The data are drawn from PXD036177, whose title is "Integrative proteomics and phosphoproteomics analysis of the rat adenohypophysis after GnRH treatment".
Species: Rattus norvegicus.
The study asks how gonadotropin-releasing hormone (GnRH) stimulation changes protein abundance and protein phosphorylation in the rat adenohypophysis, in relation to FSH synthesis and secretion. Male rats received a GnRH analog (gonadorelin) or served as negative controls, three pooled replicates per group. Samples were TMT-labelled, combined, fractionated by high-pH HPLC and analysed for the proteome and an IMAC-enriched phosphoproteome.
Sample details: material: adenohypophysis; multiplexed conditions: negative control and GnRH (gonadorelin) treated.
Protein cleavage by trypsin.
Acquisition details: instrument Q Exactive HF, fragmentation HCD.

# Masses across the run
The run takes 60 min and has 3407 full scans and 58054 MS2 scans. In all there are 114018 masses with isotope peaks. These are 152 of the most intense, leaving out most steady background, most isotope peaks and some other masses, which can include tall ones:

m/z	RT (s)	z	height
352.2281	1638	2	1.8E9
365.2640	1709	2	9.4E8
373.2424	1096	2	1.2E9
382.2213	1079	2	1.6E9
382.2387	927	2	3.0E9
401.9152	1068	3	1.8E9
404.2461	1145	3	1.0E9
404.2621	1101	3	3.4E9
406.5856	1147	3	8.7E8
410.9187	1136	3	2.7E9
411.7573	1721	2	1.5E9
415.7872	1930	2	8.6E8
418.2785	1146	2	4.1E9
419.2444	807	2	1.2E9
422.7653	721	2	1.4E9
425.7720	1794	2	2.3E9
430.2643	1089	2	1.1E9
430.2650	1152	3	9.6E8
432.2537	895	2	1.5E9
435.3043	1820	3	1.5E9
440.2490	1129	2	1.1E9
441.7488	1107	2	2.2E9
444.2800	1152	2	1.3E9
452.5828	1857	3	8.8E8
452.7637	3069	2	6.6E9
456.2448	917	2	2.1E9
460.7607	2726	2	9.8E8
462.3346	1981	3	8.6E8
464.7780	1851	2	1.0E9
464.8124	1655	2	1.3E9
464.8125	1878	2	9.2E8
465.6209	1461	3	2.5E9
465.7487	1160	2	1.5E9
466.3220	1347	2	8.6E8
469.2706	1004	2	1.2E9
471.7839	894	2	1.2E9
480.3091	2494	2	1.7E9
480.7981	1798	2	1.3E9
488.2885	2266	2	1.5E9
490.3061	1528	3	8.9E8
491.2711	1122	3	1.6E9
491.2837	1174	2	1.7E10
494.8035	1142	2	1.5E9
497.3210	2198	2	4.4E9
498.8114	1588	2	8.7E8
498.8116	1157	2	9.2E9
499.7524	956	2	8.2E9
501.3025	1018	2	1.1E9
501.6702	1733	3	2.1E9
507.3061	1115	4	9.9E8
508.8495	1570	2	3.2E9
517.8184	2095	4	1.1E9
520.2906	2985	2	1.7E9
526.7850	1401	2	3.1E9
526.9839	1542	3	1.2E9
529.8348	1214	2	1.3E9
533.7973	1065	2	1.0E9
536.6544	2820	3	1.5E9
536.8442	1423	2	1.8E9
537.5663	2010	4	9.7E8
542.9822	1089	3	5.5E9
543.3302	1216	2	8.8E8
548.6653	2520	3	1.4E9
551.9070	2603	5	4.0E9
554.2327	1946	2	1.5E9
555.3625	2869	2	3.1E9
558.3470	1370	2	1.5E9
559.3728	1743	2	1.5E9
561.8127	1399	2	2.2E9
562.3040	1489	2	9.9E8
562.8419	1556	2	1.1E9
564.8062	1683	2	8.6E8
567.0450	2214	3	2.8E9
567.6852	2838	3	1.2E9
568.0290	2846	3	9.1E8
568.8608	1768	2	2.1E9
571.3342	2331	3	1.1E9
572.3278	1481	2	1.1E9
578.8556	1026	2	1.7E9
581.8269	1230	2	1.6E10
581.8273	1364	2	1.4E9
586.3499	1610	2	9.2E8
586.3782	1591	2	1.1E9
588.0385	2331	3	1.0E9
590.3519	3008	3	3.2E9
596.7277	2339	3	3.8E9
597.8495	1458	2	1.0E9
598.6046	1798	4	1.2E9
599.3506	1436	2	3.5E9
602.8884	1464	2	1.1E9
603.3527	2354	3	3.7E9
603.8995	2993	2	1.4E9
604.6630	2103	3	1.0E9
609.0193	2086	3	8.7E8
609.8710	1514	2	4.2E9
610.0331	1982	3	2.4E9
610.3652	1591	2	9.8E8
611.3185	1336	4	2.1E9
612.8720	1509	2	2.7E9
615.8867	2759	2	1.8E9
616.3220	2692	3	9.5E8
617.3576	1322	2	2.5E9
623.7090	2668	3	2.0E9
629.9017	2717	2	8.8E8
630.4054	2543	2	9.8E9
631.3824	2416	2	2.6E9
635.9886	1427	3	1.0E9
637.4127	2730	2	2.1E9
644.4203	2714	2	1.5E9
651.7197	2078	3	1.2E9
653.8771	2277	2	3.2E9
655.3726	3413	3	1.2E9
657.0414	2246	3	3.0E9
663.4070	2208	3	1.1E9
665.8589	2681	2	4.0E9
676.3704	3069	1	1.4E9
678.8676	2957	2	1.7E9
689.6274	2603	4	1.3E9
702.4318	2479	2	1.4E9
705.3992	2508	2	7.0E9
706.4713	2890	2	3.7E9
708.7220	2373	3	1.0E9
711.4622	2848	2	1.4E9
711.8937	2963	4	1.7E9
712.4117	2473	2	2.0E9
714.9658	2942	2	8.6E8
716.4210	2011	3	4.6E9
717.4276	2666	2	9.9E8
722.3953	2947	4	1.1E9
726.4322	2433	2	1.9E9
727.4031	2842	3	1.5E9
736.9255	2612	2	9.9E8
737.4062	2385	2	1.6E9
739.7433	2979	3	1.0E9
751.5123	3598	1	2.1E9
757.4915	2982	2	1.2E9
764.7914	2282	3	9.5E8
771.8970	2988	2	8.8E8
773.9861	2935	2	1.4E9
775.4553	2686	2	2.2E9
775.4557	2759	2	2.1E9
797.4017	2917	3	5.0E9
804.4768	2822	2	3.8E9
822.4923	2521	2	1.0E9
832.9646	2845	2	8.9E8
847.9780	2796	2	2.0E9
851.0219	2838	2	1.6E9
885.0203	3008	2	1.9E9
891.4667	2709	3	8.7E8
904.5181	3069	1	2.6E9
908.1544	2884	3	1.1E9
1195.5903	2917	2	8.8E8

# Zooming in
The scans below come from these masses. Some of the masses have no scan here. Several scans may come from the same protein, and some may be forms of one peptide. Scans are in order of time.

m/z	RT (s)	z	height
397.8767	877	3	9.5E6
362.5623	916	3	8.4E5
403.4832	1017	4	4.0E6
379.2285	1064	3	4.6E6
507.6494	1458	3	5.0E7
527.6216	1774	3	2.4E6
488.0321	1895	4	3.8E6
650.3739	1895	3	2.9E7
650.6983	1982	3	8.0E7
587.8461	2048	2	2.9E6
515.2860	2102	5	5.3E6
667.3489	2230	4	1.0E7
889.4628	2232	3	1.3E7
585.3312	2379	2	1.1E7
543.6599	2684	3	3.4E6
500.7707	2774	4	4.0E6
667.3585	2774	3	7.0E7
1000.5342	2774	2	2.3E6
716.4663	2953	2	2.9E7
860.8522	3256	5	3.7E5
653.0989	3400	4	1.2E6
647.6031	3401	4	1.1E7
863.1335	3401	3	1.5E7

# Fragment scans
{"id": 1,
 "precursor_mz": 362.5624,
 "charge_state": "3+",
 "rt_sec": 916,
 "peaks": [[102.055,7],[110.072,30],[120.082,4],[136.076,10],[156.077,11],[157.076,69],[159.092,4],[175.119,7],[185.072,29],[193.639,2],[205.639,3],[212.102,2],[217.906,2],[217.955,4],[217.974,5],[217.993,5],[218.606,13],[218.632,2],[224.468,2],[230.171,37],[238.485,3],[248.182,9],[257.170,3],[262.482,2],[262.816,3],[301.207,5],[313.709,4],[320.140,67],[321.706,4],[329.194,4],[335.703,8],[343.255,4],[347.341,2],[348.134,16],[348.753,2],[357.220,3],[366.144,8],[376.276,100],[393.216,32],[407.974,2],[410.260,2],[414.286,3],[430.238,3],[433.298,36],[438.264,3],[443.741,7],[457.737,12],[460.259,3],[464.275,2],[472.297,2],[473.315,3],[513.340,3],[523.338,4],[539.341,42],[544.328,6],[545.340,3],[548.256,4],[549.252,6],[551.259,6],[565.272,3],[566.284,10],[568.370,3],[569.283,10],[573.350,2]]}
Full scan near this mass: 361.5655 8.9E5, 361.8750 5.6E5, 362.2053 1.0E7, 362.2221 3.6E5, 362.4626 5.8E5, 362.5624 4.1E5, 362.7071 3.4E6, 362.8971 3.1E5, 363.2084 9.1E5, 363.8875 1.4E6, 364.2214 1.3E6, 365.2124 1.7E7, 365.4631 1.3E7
Annotated peaks: no assignments
Proposed peptide: unassigned

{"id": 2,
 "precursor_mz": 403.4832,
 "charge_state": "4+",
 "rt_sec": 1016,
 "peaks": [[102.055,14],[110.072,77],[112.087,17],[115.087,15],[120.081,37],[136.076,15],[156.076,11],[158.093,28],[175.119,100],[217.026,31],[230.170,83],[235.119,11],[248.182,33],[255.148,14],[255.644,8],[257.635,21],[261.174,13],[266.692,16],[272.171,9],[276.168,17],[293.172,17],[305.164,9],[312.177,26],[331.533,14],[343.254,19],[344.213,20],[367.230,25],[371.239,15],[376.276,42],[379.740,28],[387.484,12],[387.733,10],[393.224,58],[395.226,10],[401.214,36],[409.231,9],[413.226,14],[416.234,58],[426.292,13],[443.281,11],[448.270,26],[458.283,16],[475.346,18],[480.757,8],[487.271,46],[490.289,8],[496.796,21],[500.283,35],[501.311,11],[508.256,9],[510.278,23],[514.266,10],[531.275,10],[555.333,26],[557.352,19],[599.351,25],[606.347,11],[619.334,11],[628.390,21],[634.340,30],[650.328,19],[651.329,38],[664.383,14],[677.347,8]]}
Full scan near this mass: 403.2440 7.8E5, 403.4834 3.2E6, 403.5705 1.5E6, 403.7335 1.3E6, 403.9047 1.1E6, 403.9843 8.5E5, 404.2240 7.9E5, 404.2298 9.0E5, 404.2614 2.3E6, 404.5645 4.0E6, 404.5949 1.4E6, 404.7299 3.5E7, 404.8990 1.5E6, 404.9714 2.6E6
Annotated peaks: 175.119 = y1, 401.214 = y3, 379.740 = y4²⁺, 448.270 = y5²⁺, 496.796 = y6²⁺, 331.533 = y6³⁺, 343.254 = b1, 490.289 = b2, 619.334 = b3, 158.093 = y1-NH3, 426.292 = b2-CH4SO, 555.333 = b3-CH4SO, 387.484 = parent-CH4SO⁴⁺, 102.055 = E immonium, 110.072 = H immonium, 112.087 = R-NH3 immonium, 230.170 = intact tag, 387.733 = parent-CH4SO⁴⁺+i
Proposed peptide: [TMT6plex]-LM[Oxidation]EPHK[TMT6plex]PER
ID confidence: secure
Protein: Protein phosphatase 1F (Ppm1f, Q9WVR7)

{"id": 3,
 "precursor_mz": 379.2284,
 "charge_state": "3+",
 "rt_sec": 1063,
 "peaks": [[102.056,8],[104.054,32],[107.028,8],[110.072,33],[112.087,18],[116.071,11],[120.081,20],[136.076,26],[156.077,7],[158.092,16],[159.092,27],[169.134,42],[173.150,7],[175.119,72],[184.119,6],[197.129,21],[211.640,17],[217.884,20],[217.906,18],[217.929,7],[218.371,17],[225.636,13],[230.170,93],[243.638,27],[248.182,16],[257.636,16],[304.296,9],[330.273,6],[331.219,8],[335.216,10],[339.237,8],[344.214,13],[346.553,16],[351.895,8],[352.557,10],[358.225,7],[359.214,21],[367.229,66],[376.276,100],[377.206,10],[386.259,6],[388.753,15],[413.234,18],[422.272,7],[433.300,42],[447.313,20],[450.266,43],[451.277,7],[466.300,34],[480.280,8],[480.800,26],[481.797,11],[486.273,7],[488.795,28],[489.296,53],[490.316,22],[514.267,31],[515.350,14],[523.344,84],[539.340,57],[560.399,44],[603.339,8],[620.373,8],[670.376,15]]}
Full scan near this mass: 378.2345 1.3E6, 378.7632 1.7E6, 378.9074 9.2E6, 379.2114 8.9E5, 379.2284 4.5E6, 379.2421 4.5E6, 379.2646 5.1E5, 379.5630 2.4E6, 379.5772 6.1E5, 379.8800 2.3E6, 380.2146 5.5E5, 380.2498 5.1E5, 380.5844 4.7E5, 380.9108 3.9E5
Annotated peaks: 175.119 = y1, 514.267 = y4, 257.636 = y4²⁺, 670.376 = y5, 367.229 = b1, 184.119 = b1²⁺, 466.300 = b2, 158.092 = y1-NH3, 339.237 = a1, 110.072 = H immonium, 112.087 = R-NH3 immonium, 230.170 = intact tag
Proposed peptide: [TMT6plex]-HVRTHTR
ID confidence: outside chance
Protein: Zinc finger and AT hook domain containing (Zfat, D4A2U0), if the peptide is right

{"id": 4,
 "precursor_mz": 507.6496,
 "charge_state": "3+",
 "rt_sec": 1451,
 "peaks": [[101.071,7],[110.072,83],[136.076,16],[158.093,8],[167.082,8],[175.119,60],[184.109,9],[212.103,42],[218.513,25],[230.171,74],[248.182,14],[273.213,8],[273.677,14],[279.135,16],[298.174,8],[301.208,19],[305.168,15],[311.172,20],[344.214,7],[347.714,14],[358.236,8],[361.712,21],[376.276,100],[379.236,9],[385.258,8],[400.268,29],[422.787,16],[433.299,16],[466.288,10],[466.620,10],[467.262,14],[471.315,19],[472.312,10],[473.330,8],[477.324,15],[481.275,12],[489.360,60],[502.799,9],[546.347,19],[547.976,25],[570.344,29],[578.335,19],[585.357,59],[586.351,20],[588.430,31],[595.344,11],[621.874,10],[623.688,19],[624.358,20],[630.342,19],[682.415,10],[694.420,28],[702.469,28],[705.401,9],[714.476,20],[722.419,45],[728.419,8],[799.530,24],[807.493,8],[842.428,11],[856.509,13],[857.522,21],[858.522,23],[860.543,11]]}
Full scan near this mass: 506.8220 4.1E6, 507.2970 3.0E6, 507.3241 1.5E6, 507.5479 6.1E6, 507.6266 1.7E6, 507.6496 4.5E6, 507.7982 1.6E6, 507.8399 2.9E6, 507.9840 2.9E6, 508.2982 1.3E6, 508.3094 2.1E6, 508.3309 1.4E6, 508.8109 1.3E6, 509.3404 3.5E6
Annotated peaks: 376.276 = y1, 489.360 = y2, 588.430 = y3, 702.469 = y4, 799.530 = y5, 400.268 = y5²⁺, 471.315 = b2, 585.357 = b3, 722.419 = b4, 361.712 = b4²⁺, 467.262 = b6²⁺, 705.401 = b4-NH3, 694.420 = a4, 311.172 = internal PNV, 101.071 = Q immonium, 110.072 = H immonium, 230.171 = intact tag
Proposed peptide: [TMT6plex]-QLNHPNVIK[TMT6plex]
ID confidence: secure
Protein: Serine/threonine-protein kinase Nek7 (Nek7, D3ZBE5)

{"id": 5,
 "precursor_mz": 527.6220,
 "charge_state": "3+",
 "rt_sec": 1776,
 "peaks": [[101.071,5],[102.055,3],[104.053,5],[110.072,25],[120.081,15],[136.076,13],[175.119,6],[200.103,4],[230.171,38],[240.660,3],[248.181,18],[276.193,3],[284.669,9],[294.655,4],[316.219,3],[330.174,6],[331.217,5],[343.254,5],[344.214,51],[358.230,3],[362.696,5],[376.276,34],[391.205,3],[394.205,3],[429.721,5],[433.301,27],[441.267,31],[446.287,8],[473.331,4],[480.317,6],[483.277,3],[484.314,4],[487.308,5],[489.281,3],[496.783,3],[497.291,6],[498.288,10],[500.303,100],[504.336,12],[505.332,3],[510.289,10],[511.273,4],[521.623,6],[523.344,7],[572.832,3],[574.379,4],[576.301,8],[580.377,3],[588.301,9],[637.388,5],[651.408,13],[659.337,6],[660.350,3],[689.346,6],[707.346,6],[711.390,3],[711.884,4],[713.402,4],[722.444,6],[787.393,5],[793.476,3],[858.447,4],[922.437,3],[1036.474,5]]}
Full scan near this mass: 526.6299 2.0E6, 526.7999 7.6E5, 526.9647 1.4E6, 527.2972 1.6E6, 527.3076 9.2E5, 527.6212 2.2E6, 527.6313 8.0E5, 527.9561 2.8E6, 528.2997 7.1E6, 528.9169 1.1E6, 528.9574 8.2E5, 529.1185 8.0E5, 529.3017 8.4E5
Annotated peaks: 376.276 = y1, 523.344 = y2, 637.388 = y3, 343.254 = b1, 480.317 = b2, 240.660 = b2²⁺, 362.696 = b4²⁺, 391.205 = b5²⁺, 505.332 = y2-H2O, 521.623 = parent-H2O³⁺, 102.055 = E immonium, 110.072 = H immonium, 120.081 = F immonium, 136.076 = Y immonium, 230.171 = intact tag
Proposed peptide: [TMT6plex]-IHEN[Deamidated]GYNFK[TMT6plex]
ID confidence: probable
Protein: Serine/threonine-protein kinase Nek7 (Nek7, D3ZBE5) (or a close relative)

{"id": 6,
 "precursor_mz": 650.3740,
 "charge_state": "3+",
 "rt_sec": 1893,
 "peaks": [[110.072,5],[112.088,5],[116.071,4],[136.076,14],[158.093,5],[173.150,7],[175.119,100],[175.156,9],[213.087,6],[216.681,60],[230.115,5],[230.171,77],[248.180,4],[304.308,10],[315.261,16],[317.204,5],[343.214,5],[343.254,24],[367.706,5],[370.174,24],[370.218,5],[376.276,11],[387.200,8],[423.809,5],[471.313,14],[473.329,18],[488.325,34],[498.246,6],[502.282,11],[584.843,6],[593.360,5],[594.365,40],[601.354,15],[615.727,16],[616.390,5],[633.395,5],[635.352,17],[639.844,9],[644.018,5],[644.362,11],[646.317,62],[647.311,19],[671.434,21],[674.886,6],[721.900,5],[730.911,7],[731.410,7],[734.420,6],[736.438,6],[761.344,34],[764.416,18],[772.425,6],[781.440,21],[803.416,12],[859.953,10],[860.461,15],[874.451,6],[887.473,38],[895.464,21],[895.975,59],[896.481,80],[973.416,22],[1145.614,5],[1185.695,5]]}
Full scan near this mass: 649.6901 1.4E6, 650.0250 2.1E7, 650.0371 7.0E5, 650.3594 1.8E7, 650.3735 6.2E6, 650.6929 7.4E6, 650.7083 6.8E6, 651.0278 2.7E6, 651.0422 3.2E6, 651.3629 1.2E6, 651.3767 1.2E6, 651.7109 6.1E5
Annotated peaks: 376.276 = y1, 473.329 = y2, 671.434 = y4, 1185.695 = y8, 593.360 = y8²⁺, 674.886 = y9²⁺, 781.440 = y11²⁺, 317.204 = b1, 502.282 = b3, 601.354 = b4, 764.416 = b5, 639.844 = b9²⁺, 584.843 = y8-NH3²⁺, 772.425 = y11-H2O²⁺, 644.362 = parent-H2O³⁺, 112.088 = R-NH3 immonium, 136.076 = Y immonium, 230.171 = intact tag
Proposed peptide: [TMT6plex]-SANVYPNFRPTPK[TMT6plex]
ID confidence: secure
Protein: NADH dehydrogenase [ubiquinone] 1 beta subcomplex subunit 4 (Ndufb4, A0A8I5ZPY8)

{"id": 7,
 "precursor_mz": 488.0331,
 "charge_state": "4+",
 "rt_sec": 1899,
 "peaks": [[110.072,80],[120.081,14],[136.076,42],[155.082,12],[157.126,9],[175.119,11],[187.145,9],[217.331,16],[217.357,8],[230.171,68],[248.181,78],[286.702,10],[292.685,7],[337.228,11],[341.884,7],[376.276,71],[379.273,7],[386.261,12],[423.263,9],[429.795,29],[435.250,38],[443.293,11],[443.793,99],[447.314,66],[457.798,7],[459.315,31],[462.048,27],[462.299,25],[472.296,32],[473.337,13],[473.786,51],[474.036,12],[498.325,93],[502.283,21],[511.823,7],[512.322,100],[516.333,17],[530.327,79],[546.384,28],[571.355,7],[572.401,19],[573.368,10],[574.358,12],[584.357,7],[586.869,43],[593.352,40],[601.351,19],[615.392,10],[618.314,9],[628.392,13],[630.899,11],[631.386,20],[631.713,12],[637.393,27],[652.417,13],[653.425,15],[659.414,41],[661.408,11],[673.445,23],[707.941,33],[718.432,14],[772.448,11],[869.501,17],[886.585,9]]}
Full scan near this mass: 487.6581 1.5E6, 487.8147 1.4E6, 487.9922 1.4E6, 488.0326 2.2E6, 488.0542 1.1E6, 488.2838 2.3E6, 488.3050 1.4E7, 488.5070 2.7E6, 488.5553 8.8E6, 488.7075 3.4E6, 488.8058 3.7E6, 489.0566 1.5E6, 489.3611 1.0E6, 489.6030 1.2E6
Same neutral mass as scan 6, in a different charge state and at about the same time. Shared peaks include that scan's b3, b4, y1 and y8²⁺.
Annotated peaks: 376.276 = y1, 593.352 = y8²⁺, 502.283 = b3, 601.351 = b4, 653.425 = y4-H2O, 120.081 = F immonium, 136.076 = Y immonium, 230.171 = intact tag
Proposed peptide: [TMT6plex]-SANVYPNFRPTPK[TMT6plex]
ID confidence: probable
Protein: NADH dehydrogenase [ubiquinone] 1 beta subcomplex subunit 4 (Ndufb4, A0A8I5ZPY8)

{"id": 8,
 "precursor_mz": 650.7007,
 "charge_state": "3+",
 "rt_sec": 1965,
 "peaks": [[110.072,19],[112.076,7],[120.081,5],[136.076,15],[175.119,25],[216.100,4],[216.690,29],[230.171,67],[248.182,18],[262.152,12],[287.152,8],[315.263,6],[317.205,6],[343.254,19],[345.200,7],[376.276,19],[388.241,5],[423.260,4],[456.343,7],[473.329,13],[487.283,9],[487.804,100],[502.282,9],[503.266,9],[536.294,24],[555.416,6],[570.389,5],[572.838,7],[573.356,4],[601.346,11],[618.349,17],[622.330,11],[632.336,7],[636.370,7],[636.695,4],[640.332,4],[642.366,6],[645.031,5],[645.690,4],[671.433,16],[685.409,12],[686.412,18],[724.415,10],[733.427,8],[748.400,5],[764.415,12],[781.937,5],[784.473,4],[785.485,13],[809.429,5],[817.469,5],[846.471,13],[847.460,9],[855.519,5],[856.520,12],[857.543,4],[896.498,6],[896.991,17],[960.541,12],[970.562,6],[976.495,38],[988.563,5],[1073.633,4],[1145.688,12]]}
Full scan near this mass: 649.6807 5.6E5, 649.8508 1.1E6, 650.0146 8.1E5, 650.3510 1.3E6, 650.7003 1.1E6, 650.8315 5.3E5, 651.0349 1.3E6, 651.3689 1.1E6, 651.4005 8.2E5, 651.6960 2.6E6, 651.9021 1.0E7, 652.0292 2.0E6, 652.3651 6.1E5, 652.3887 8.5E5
Against scan 7, the neutral mass is about 0.98 Da heavier. The peaks in common include scan 7's b3, b4 and y1.
Annotated peaks: 376.276 = y1, 473.329 = y2, 671.433 = y4, 487.804 = y6²⁺, 781.937 = y11²⁺, 317.205 = b1, 388.241 = b2, 502.282 = b3, 601.346 = b4, 764.415 = b5, 976.495 = b7, 640.332 = b9²⁺, 573.356 = a4, 645.031 = parent-NH3³⁺, 120.081 = F immonium, 136.076 = Y immonium, 230.171 = intact tag
Proposed peptide: [TMT6plex]-SANVYPN[Deamidated]FRPTPK[TMT6plex]
ID confidence: secure
Protein: NADH dehydrogenase [ubiquinone] 1 beta subcomplex subunit 4 (Ndufb4, A0A8I5ZPY8)

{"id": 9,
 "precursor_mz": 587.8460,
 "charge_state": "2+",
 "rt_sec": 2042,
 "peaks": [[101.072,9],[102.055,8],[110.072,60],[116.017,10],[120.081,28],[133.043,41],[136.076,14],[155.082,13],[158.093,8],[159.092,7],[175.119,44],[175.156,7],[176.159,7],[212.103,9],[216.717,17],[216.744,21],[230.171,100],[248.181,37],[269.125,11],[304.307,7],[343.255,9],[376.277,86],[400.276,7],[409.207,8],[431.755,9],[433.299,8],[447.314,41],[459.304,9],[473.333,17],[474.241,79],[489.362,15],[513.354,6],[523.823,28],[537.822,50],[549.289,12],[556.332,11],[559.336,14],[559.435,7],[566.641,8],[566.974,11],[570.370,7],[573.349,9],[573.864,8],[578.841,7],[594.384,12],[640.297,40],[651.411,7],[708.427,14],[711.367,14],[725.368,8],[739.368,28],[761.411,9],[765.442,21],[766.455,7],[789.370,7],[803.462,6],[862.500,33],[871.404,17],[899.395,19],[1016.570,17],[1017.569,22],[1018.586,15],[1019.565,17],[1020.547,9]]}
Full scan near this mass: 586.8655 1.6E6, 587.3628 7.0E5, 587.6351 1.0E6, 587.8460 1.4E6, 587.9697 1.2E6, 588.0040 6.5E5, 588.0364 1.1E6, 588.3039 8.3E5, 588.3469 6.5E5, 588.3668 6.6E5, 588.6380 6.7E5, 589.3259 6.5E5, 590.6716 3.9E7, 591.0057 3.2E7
Annotated peaks: 175.119 = y1, 474.241 = y4, 400.276 = b2, 513.354 = b3, 158.093 = y1-NH3, 578.841 = parent-H2O²⁺, 230.171 = intact tag
Proposed peptide: [TMT6plex]-GILTSPMAR
ID confidence: probable
Protein: HEAT repeat containing 5A (Heatr5a, A0ABK0LG41)
Likely interfering peptide: [TMT6plex]-YSC[Carbamidomethyl]VC[Carbamidomethyl]PGGGFAK[TMT6plex], charge 3, m/z 587.64; its peaks: 376.277 = y1, 447.314 = y2, 594.384 = y3, 640.297 = b3, 708.427 = y5, 739.368 = b4, 765.442 = y6, 862.500 = y7, 899.395 = b5

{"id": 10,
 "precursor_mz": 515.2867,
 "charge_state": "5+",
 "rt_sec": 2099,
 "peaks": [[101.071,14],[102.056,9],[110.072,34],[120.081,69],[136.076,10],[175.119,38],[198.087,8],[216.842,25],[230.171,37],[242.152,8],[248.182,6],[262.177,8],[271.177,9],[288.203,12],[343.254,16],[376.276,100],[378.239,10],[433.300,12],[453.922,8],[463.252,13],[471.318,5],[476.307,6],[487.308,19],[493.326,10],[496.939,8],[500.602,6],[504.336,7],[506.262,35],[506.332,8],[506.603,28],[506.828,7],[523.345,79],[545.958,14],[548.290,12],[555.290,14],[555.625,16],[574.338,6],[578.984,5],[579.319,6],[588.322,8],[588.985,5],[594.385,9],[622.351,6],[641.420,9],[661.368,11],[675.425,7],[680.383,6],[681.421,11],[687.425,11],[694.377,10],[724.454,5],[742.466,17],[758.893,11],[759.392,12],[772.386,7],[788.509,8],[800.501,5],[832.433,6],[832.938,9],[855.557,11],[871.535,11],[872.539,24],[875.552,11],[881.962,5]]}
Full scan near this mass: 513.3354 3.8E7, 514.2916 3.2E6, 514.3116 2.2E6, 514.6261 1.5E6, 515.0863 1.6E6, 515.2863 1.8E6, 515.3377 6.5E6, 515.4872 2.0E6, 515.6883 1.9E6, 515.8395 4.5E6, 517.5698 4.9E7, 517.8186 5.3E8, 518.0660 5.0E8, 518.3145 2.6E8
Annotated peaks: 376.276 = y1, 523.345 = y2, 262.177 = y2²⁺, 594.385 = y3, 681.421 = y4, 661.368 = y9²⁺, 476.307 = b2, 694.377 = b11²⁺, 463.252 = b11³⁺, 758.893 = b12²⁺, 506.262 = b12³⁺, 832.433 = b13²⁺, 555.290 = b13³⁺, 881.962 = b14²⁺, 588.322 = b14³⁺, 759.392 = y12-NH3²⁺, 101.071 = Q immonium, 102.056 = E immonium, 110.072 = H immonium, 120.081 = F immonium, 230.171 = intact tag, 555.625 = b13³⁺+i, 832.938 = b13²⁺+i
Proposed peptide: [TMT6plex]-FVHTSVHGVGHEFVQSAFK[TMT6plex] picked at isotope +1
ID confidence: secure
Protein: Phosphoglucomutase 2 (Pgm2, F7FLB2)

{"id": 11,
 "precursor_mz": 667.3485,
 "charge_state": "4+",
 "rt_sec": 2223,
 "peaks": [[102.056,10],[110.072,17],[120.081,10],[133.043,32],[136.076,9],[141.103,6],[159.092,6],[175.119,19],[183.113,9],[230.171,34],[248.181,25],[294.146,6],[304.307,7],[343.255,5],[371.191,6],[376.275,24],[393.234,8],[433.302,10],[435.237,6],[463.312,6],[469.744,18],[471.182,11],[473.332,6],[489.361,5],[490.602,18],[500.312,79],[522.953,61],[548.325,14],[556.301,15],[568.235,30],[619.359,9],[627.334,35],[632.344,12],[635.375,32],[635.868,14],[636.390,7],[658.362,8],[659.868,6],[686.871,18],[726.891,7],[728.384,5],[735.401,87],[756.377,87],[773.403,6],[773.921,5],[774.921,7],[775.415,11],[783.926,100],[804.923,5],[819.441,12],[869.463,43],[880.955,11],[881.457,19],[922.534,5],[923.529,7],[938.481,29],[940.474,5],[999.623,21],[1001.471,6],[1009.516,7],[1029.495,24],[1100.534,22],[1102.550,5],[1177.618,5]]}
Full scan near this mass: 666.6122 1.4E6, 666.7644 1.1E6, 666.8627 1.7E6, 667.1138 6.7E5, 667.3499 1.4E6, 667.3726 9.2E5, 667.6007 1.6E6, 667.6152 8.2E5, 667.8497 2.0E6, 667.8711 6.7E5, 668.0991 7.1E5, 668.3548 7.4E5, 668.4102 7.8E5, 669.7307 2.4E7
Annotated peaks: 175.119 = y1, 999.623 = y6, 500.312 = y6²⁺, 658.362 = y9²⁺, 686.871 = y10²⁺, 735.401 = y11²⁺, 490.602 = y11³⁺, 783.926 = y12²⁺, 522.953 = y12³⁺, 819.441 = y13²⁺, 393.234 = b1, 556.301 = b2, 627.334 = b3, 756.377 = b4, 869.463 = b5, 1029.495 = b6, 1100.534 = b7, 726.891 = y11-NH3²⁺, 774.921 = y12-H2O²⁺, 775.415 = y12-NH3²⁺, 728.384 = a4, 371.191 = internal EQL, 471.182 = internal PGNSD, 568.235 = internal PPGNSD, 102.056 = E immonium, 133.043 = C(cam) immonium, 136.076 = Y immonium, 230.171 = intact tag
Proposed peptide: [TMT6plex]-YYAELC[Carbamidomethyl]APPGNSDPEQLK[TMT6plex]R
ID confidence: secure
Protein: Phosphoglucomutase 2 (Pgm2, F7FLB2)

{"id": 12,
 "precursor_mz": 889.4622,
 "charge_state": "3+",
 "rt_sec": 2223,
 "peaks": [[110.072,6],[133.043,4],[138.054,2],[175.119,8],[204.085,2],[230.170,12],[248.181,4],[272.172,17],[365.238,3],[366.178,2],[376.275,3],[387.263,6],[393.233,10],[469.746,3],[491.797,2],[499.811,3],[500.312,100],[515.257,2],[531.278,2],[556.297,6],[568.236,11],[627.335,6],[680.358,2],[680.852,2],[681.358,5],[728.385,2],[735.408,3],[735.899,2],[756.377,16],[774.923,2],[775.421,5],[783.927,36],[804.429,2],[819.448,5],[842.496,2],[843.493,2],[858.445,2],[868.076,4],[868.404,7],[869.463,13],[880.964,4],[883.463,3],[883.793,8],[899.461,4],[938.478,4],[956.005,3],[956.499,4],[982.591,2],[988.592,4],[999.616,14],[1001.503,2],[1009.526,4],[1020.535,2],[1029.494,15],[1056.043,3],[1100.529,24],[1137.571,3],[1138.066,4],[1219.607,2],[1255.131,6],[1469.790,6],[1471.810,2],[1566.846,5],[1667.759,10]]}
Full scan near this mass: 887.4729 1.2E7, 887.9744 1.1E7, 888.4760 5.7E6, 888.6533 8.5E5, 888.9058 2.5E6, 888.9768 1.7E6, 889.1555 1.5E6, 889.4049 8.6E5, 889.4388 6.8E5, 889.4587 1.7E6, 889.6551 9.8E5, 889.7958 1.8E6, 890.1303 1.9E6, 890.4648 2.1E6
The same neutral mass as scan 11, in a different charge state and at about the same time. Shared peaks include scan 11's b5, b6, b7, y1, y6, y6²⁺, y12²⁺ and y13²⁺.
Annotated peaks: 175.119 = y1, 387.263 = y4²⁺, 999.616 = y6, 500.312 = y6²⁺, 1469.790 = y11, 1566.846 = y12, 783.927 = y12²⁺, 819.448 = y13²⁺, 899.461 = y14²⁺, 956.005 = y15²⁺, 1056.043 = y17²⁺, 1137.571 = y18²⁺, 393.233 = b1, 556.297 = b2, 627.335 = b3, 756.377 = b4, 869.463 = b5, 1029.494 = b6, 1100.529 = b7, 1667.759 = b13, 982.591 = y6-NH3, 491.797 = y6-NH3²⁺, 774.923 = y12-H2O²⁺, 775.421 = y12-NH3²⁺, 365.238 = a1, 728.385 = a4, 1001.503 = a6, 883.463 = parent-H2O³⁺, 883.793 = parent-NH3³⁺, 366.178 = internal PPGN, 568.236 = internal PPGNSD, 133.043 = C(cam) immonium, 230.170 = intact tag, 956.499 = y15²⁺+i, 1138.066 = y18²⁺+i
Proposed peptide: [TMT6plex]-YYAELC[Carbamidomethyl]APPGNSDPEQLK[TMT6plex]R
ID confidence: secure
Protein: Phosphoglucomutase 2 (Pgm2, F7FLB2)

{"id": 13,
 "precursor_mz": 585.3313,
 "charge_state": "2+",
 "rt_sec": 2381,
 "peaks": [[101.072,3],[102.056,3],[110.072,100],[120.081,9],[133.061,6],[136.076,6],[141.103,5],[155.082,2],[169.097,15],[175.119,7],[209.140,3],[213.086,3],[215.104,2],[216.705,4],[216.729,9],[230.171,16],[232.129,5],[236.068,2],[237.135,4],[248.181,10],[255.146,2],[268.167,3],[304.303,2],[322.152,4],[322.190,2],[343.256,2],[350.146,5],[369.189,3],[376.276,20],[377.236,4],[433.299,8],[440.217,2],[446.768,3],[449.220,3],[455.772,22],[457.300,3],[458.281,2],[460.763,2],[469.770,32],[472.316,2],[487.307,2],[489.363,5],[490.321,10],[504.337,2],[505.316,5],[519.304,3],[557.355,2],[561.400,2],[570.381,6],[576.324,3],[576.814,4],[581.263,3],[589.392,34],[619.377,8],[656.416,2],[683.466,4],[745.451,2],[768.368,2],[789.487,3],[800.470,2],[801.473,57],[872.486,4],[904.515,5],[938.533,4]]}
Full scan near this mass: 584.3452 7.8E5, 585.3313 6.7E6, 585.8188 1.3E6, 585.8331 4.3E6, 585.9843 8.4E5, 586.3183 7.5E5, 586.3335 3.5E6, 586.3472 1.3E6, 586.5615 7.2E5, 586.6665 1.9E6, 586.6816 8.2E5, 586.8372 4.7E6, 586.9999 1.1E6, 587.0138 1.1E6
Annotated peaks: 133.061 = y1, 232.129 = y2, 369.189 = y3, 581.263 = y5, 377.236 = b1, 490.321 = b2, 589.392 = b3, 801.473 = b5, 938.533 = b6, 469.770 = b6²⁺, 519.304 = b7²⁺, 215.104 = y2-NH3, 472.316 = b2-H2O, 460.763 = b6-H2O²⁺, 561.400 = a3, 576.324 = parent-H2O²⁺, 576.814 = parent-NH3²⁺, 209.140 = internal HV-CO, 213.086 = internal PD, 237.135 = internal HV, 350.146 = internal PDH, 110.072 = H immonium, 120.081 = F immonium, 230.171 = intact tag
Proposed peptide: [TMT6plex]-FLVPDHVN
ID confidence: probable
Protein: Microtubule-associated protein 1 light chain 3 alpha (Map1lc3a, Q6XVN8) (or a close relative)

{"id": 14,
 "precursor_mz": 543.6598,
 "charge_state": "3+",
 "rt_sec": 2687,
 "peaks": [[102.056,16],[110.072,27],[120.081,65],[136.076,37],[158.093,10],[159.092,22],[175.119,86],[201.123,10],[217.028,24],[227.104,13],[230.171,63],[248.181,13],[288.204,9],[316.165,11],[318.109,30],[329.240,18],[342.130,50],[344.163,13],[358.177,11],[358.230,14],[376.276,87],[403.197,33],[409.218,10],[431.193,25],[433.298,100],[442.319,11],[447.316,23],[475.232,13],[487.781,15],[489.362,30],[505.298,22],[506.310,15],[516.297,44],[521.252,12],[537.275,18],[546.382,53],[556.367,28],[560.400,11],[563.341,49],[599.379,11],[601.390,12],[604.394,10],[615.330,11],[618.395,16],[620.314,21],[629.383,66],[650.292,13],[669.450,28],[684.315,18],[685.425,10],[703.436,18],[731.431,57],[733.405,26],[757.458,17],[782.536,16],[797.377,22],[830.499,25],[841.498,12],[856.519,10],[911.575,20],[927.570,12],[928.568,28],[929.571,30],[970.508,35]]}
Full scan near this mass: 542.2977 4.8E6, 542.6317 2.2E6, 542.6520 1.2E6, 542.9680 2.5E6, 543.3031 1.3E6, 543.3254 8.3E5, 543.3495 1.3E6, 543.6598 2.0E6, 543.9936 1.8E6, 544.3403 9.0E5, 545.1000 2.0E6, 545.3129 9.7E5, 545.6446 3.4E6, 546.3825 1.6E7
Annotated peaks: 376.276 = y1, 433.298 = y2, 546.382 = y3, 516.297 = b3, 629.383 = b4, 970.508 = b7, 601.390 = a4, 342.130 = internal PED, 102.056 = E immonium, 230.171 = intact tag
Proposed peptide: [TMT6plex]-GQTIPEDILGK[TMT6plex]
ID confidence: secure
Protein: mitogen-activated protein kinase kinase (Map2k6, A0ABK0M3C5)

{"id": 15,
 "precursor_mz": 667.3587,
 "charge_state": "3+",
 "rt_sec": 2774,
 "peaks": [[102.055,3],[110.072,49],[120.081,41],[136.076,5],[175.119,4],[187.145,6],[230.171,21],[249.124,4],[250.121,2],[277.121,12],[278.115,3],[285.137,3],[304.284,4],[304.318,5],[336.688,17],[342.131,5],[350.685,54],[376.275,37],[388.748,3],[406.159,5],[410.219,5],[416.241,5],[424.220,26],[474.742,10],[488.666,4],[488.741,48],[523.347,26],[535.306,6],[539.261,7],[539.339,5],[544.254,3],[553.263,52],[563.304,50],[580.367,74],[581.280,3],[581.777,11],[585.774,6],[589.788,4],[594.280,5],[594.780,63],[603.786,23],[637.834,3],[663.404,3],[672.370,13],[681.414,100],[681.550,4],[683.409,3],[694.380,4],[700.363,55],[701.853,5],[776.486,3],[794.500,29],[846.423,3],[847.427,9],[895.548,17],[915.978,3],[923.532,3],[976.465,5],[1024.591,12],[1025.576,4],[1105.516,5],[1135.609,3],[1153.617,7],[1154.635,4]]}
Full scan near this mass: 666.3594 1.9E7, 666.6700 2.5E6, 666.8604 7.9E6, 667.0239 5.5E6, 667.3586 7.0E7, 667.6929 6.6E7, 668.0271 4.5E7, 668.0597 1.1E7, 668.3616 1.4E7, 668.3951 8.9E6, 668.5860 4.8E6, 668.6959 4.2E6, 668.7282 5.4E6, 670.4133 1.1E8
Annotated peaks: 376.275 = y1, 523.347 = y2, 580.367 = y3, 681.414 = y4, 794.500 = y5, 895.548 = y6, 1024.591 = y7, 563.304 = b3, 700.363 = b4, 350.685 = b4²⁺, 847.427 = b5, 424.220 = b5²⁺, 488.741 = b6²⁺, 1105.516 = b7, 553.263 = b7²⁺, 603.786 = b8²⁺, 663.404 = y4-H2O, 776.486 = y5-H2O, 388.748 = y5-H2O²⁺, 544.254 = b7-H2O²⁺, 594.780 = b8-H2O²⁺, 701.853 = b10-H2O²⁺, 535.306 = a3, 672.370 = a4, 249.124 = internal FE-CO, 277.121 = internal FE, 285.137 = internal FH, 406.159 = internal FEE, 102.055 = E immonium, 110.072 = H immonium, 120.081 = F immonium, 230.171 = intact tag
Proposed peptide: [TMT6plex]-EGFHFEETLTGFK[TMT6plex]
ID confidence: secure
Protein: Phosphoglucomutase 2 (Pgm2, F7FLB2)

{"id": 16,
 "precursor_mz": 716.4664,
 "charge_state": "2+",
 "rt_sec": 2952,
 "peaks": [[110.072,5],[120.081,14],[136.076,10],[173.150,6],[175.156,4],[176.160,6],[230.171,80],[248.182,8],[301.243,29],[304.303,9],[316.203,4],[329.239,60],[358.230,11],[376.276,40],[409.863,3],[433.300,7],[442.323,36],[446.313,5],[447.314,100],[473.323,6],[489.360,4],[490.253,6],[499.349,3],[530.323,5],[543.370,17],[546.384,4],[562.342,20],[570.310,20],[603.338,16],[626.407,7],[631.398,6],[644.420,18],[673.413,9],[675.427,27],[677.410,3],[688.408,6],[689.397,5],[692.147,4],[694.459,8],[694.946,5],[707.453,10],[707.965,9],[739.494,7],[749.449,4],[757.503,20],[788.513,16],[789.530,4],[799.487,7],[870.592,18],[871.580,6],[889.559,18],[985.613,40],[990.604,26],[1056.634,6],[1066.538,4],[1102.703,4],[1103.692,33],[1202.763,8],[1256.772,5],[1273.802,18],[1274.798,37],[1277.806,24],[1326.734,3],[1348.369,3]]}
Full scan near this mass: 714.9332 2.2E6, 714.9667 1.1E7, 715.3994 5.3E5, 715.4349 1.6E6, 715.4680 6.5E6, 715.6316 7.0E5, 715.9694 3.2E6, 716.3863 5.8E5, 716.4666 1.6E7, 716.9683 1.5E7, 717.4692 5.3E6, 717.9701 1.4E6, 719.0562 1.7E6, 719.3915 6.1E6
Annotated peaks: 376.276 = y1, 447.314 = y2, 562.342 = y3, 675.427 = y4, 788.513 = y5, 889.559 = y6, 990.604 = y7, 1103.692 = y8, 329.239 = b1, 442.323 = b2, 543.370 = b3, 644.420 = b4, 757.503 = b5, 870.592 = b6, 985.613 = b7, 626.407 = b4-H2O, 739.494 = b5-H2O, 301.243 = a1, 707.453 = parent-H2O²⁺, 230.171 = intact tag
Proposed peptide: [TMT6plex]-VLTTLLDAK[TMT6plex]
ID confidence: secure
Protein: Protein phosphatase 1F (Ppm1f, Q9WVR7)

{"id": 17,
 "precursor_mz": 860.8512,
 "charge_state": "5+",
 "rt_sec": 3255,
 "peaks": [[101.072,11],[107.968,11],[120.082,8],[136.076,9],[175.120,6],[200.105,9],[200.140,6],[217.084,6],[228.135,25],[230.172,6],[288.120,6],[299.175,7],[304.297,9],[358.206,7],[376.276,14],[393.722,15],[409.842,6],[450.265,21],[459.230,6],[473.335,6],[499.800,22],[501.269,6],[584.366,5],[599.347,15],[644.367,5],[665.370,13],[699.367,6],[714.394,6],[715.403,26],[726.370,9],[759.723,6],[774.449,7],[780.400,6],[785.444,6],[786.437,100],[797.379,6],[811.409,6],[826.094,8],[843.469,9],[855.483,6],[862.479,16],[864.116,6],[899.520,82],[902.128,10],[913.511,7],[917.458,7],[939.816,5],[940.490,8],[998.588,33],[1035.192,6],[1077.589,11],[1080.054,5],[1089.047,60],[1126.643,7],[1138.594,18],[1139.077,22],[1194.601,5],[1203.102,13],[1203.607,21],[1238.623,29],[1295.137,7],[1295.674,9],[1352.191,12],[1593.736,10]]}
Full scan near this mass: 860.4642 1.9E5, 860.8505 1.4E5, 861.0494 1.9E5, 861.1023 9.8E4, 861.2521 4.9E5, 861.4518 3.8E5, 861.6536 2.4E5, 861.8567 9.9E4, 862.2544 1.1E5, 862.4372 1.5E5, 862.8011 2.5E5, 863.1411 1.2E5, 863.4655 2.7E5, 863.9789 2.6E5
Annotated peaks: 175.120 = y1, 665.370 = y5, 780.400 = y6, 917.458 = y7, 459.230 = y7²⁺, 1593.736 = y13, 797.379 = y13²⁺, 1089.047 = y16²⁺, 726.370 = y16³⁺, 1138.594 = y17²⁺, 1203.102 = y18²⁺, 1238.623 = y19²⁺, 826.094 = y19³⁺, 1295.137 = y20²⁺, 1352.191 = y21²⁺, 1035.192 = y25³⁺, 644.367 = b3, 715.403 = b4, 786.437 = b5, 899.520 = b6, 998.588 = b7, 1126.643 = b8, 1080.054 = y16-H2O²⁺, 1194.601 = y18-NH3²⁺, 200.105 = internal QA, 200.140 = internal VQ-CO, 217.084 = internal DT, 228.135 = internal VQ, 288.120 = internal ADT, 299.175 = internal VQA, 584.366 = internal PK[TMT6plex]E, 101.072 = Q immonium, 120.082 = F immonium, 136.076 = Y immonium, 230.172 = intact tag, 1203.607 = y18²⁺+i
Proposed peptide: [TMT6plex]-VEWAALVQAADTLNLAEVPK[TMT6plex]EPTEGYEHDETFLR
ID confidence: secure
Protein: Multifunctional methyltransferase subunit TRM112-like protein (Trmt112, B2RYS9)

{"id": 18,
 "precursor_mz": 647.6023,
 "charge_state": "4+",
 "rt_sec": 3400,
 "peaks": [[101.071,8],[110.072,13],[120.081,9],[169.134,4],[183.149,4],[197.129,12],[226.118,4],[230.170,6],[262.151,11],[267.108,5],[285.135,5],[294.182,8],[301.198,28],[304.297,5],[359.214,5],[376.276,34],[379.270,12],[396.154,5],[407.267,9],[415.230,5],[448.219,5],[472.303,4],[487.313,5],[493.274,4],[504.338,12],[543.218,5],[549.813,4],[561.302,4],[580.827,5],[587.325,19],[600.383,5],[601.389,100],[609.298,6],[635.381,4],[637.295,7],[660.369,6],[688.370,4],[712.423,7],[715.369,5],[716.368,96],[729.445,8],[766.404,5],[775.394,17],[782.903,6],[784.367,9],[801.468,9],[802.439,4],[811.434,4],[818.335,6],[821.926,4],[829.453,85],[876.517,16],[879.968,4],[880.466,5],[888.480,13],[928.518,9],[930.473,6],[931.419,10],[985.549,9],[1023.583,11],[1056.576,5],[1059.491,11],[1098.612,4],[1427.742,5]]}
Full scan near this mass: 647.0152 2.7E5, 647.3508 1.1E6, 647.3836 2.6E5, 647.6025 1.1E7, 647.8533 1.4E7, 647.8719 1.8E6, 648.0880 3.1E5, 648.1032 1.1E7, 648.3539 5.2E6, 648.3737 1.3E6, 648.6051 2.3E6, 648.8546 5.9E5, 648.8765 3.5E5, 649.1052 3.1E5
Annotated peaks: 376.276 = y1, 504.338 = y2, 601.389 = y3, 301.198 = y3²⁺, 729.445 = y4, 876.517 = y5, 1023.583 = y6, 580.827 = y7²⁺, 766.404 = y10²⁺, 879.968 = y13²⁺, 359.214 = b1, 472.303 = b2, 587.325 = b3, 716.368 = b4, 829.453 = b5, 928.518 = b6, 985.549 = b7, 1056.576 = b8, 1427.742 = b11, 782.903 = b12²⁺, 487.313 = y2-NH3, 712.423 = y4-NH3, 821.926 = y12-NH3²⁺, 811.434 = b5-H2O, 688.370 = a4, 226.118 = internal QP, 267.108 = internal EH, 285.135 = internal HF, 396.154 = internal EEH, 543.218 = internal EEHF, 101.071 = Q immonium, 110.072 = H immonium, 120.081 = F immonium, 230.170 = intact tag, 880.466 = y13²⁺+i
Proposed peptide: [TMT6plex]-ELDELVGAIEEHFFQPQK[TMT6plex]
ID confidence: secure
Protein: Phosphoglucomutase 2 (Pgm2, F7FLB2)

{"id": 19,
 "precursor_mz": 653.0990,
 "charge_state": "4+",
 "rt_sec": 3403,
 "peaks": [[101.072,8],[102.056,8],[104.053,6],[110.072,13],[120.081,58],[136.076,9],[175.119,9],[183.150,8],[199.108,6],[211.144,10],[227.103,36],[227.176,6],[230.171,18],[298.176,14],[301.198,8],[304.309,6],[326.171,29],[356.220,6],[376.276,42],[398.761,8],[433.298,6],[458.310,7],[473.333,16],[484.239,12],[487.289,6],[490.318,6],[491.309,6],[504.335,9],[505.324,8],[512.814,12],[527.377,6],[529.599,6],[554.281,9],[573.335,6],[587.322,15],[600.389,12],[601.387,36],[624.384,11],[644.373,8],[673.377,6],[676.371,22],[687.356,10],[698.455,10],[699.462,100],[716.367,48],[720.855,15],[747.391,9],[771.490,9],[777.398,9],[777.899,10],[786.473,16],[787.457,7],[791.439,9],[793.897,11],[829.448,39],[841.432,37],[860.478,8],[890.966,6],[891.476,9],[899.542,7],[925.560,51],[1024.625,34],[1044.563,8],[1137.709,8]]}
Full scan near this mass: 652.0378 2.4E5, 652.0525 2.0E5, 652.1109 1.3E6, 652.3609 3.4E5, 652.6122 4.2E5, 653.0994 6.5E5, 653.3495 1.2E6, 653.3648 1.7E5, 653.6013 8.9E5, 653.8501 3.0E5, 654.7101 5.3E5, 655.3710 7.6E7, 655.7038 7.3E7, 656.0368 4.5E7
Relative to scan 18, this peptide measures about 21.99 Da heavier. The peaks in common include that scan's b3, b4, b5, y1, y2, y3 and y3²⁺. Shifted by that mass, divided by the ion's charge: scan 18's b12²⁺ to 793.897, y10²⁺ to 777.398, y13²⁺ to 890.966.
Annotated peaks: 376.276 = y1, 504.335 = y2, 601.387 = y3, 301.198 = y3²⁺, 720.855 = y9²⁺, 777.398 = y10²⁺, 841.432 = y12²⁺, 890.966 = y13²⁺, 587.322 = b3, 716.367 = b4, 829.448 = b5, 793.897 = b12²⁺, 101.072 = Q immonium, 102.056 = E immonium, 110.072 = H immonium, 120.081 = F immonium, 230.171 = intact tag, 777.899 = y10²⁺+i
Proposed peptide: [TMT6plex]-ELDELVGAIEEHFFQPQK[TMT6plex], carrying a sodium ion in place of a proton (+21.982 Da) at an undetermined site
ID confidence: probable
Protein: Phosphoglucomutase 2 (Pgm2, F7FLB2)

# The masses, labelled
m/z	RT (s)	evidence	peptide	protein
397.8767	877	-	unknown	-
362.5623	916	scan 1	unknown	-
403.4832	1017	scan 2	[TMT6plex]-LM[Oxidation]EPHK[TMT6plex]PER	Ppm1f
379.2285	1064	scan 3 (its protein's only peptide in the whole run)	[TMT6plex]-HVRTHTR (only a guess)	Zfat, if the peptide is right (rests on one peptide)
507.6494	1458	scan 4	[TMT6plex]-QLNHPNVIK[TMT6plex]	Nek7
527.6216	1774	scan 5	[TMT6plex]-IHEN[Deamidated]GYNFK[TMT6plex]	Nek7 (or a close relative)
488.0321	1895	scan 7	[TMT6plex]-SANVYPNFRPTPK[TMT6plex]	Ndufb4
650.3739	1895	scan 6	[TMT6plex]-SANVYPNFRPTPK[TMT6plex]	Ndufb4
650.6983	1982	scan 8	[TMT6plex]-SANVYPN[Deamidated]FRPTPK[TMT6plex]	Ndufb4
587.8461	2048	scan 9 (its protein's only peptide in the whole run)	[TMT6plex]-GILTSPMAR	Heatr5a (rests on one peptide)
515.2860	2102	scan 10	[TMT6plex]-FVHTSVHGVGHEFVQSAFK[TMT6plex] picked at isotope +1	Pgm2
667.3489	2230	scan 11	[TMT6plex]-YYAELC[Carbamidomethyl]APPGNSDPEQLK[TMT6plex]R	Pgm2
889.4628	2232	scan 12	[TMT6plex]-YYAELC[Carbamidomethyl]APPGNSDPEQLK[TMT6plex]R	Pgm2
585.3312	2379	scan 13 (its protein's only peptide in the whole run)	[TMT6plex]-FLVPDHVN	Map1lc3a (or a close relative) (rests on one peptide)
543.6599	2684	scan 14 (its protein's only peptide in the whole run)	[TMT6plex]-GQTIPEDILGK[TMT6plex]	Map2k6 (rests on one peptide)
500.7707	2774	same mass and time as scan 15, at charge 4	[TMT6plex]-EGFHFEETLTGFK[TMT6plex]	Pgm2
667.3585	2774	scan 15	[TMT6plex]-EGFHFEETLTGFK[TMT6plex]	Pgm2
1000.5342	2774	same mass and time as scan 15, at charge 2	[TMT6plex]-EGFHFEETLTGFK[TMT6plex]	Pgm2
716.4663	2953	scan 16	[TMT6plex]-VLTTLLDAK[TMT6plex]	Ppm1f
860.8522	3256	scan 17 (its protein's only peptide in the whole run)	[TMT6plex]-VEWAALVQAADTLNLAEVPK[TMT6plex]EPTEGYEHDETFLR	Trmt112 (rests on one peptide)
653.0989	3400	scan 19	[TMT6plex]-ELDELVGAIEEHFFQPQK[TMT6plex] and a sodium ion in place of a proton (+21.982 Da), position not fixed by the fragments	Pgm2
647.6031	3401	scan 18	[TMT6plex]-ELDELVGAIEEHFFQPQK[TMT6plex]	Pgm2
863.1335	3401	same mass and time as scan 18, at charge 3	[TMT6plex]-ELDELVGAIEEHFFQPQK[TMT6plex]	Pgm2

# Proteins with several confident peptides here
- Scans 2 and 16: 2 peptides of Protein phosphatase 1F (Ppm1f, Q9WVR7). These scans cover residues 111-119 and 284-292 of its 450 residues.
- Scans 4 and 5: 2 peptides of Serine/threonine-protein kinase Nek7 (Nek7, D3ZBE5). These scans cover residues 88-96 and 208-216 of its 302 residues. 1 of the peptides could also come from a close relative.
- Scans 10, 11, 12, 15, 18 and 19: 4 peptides of Phosphoglucomutase 2 (Pgm2, F7FLB2). These scans cover residues 281-299, 422-434 and 599-635 of its 643 residues.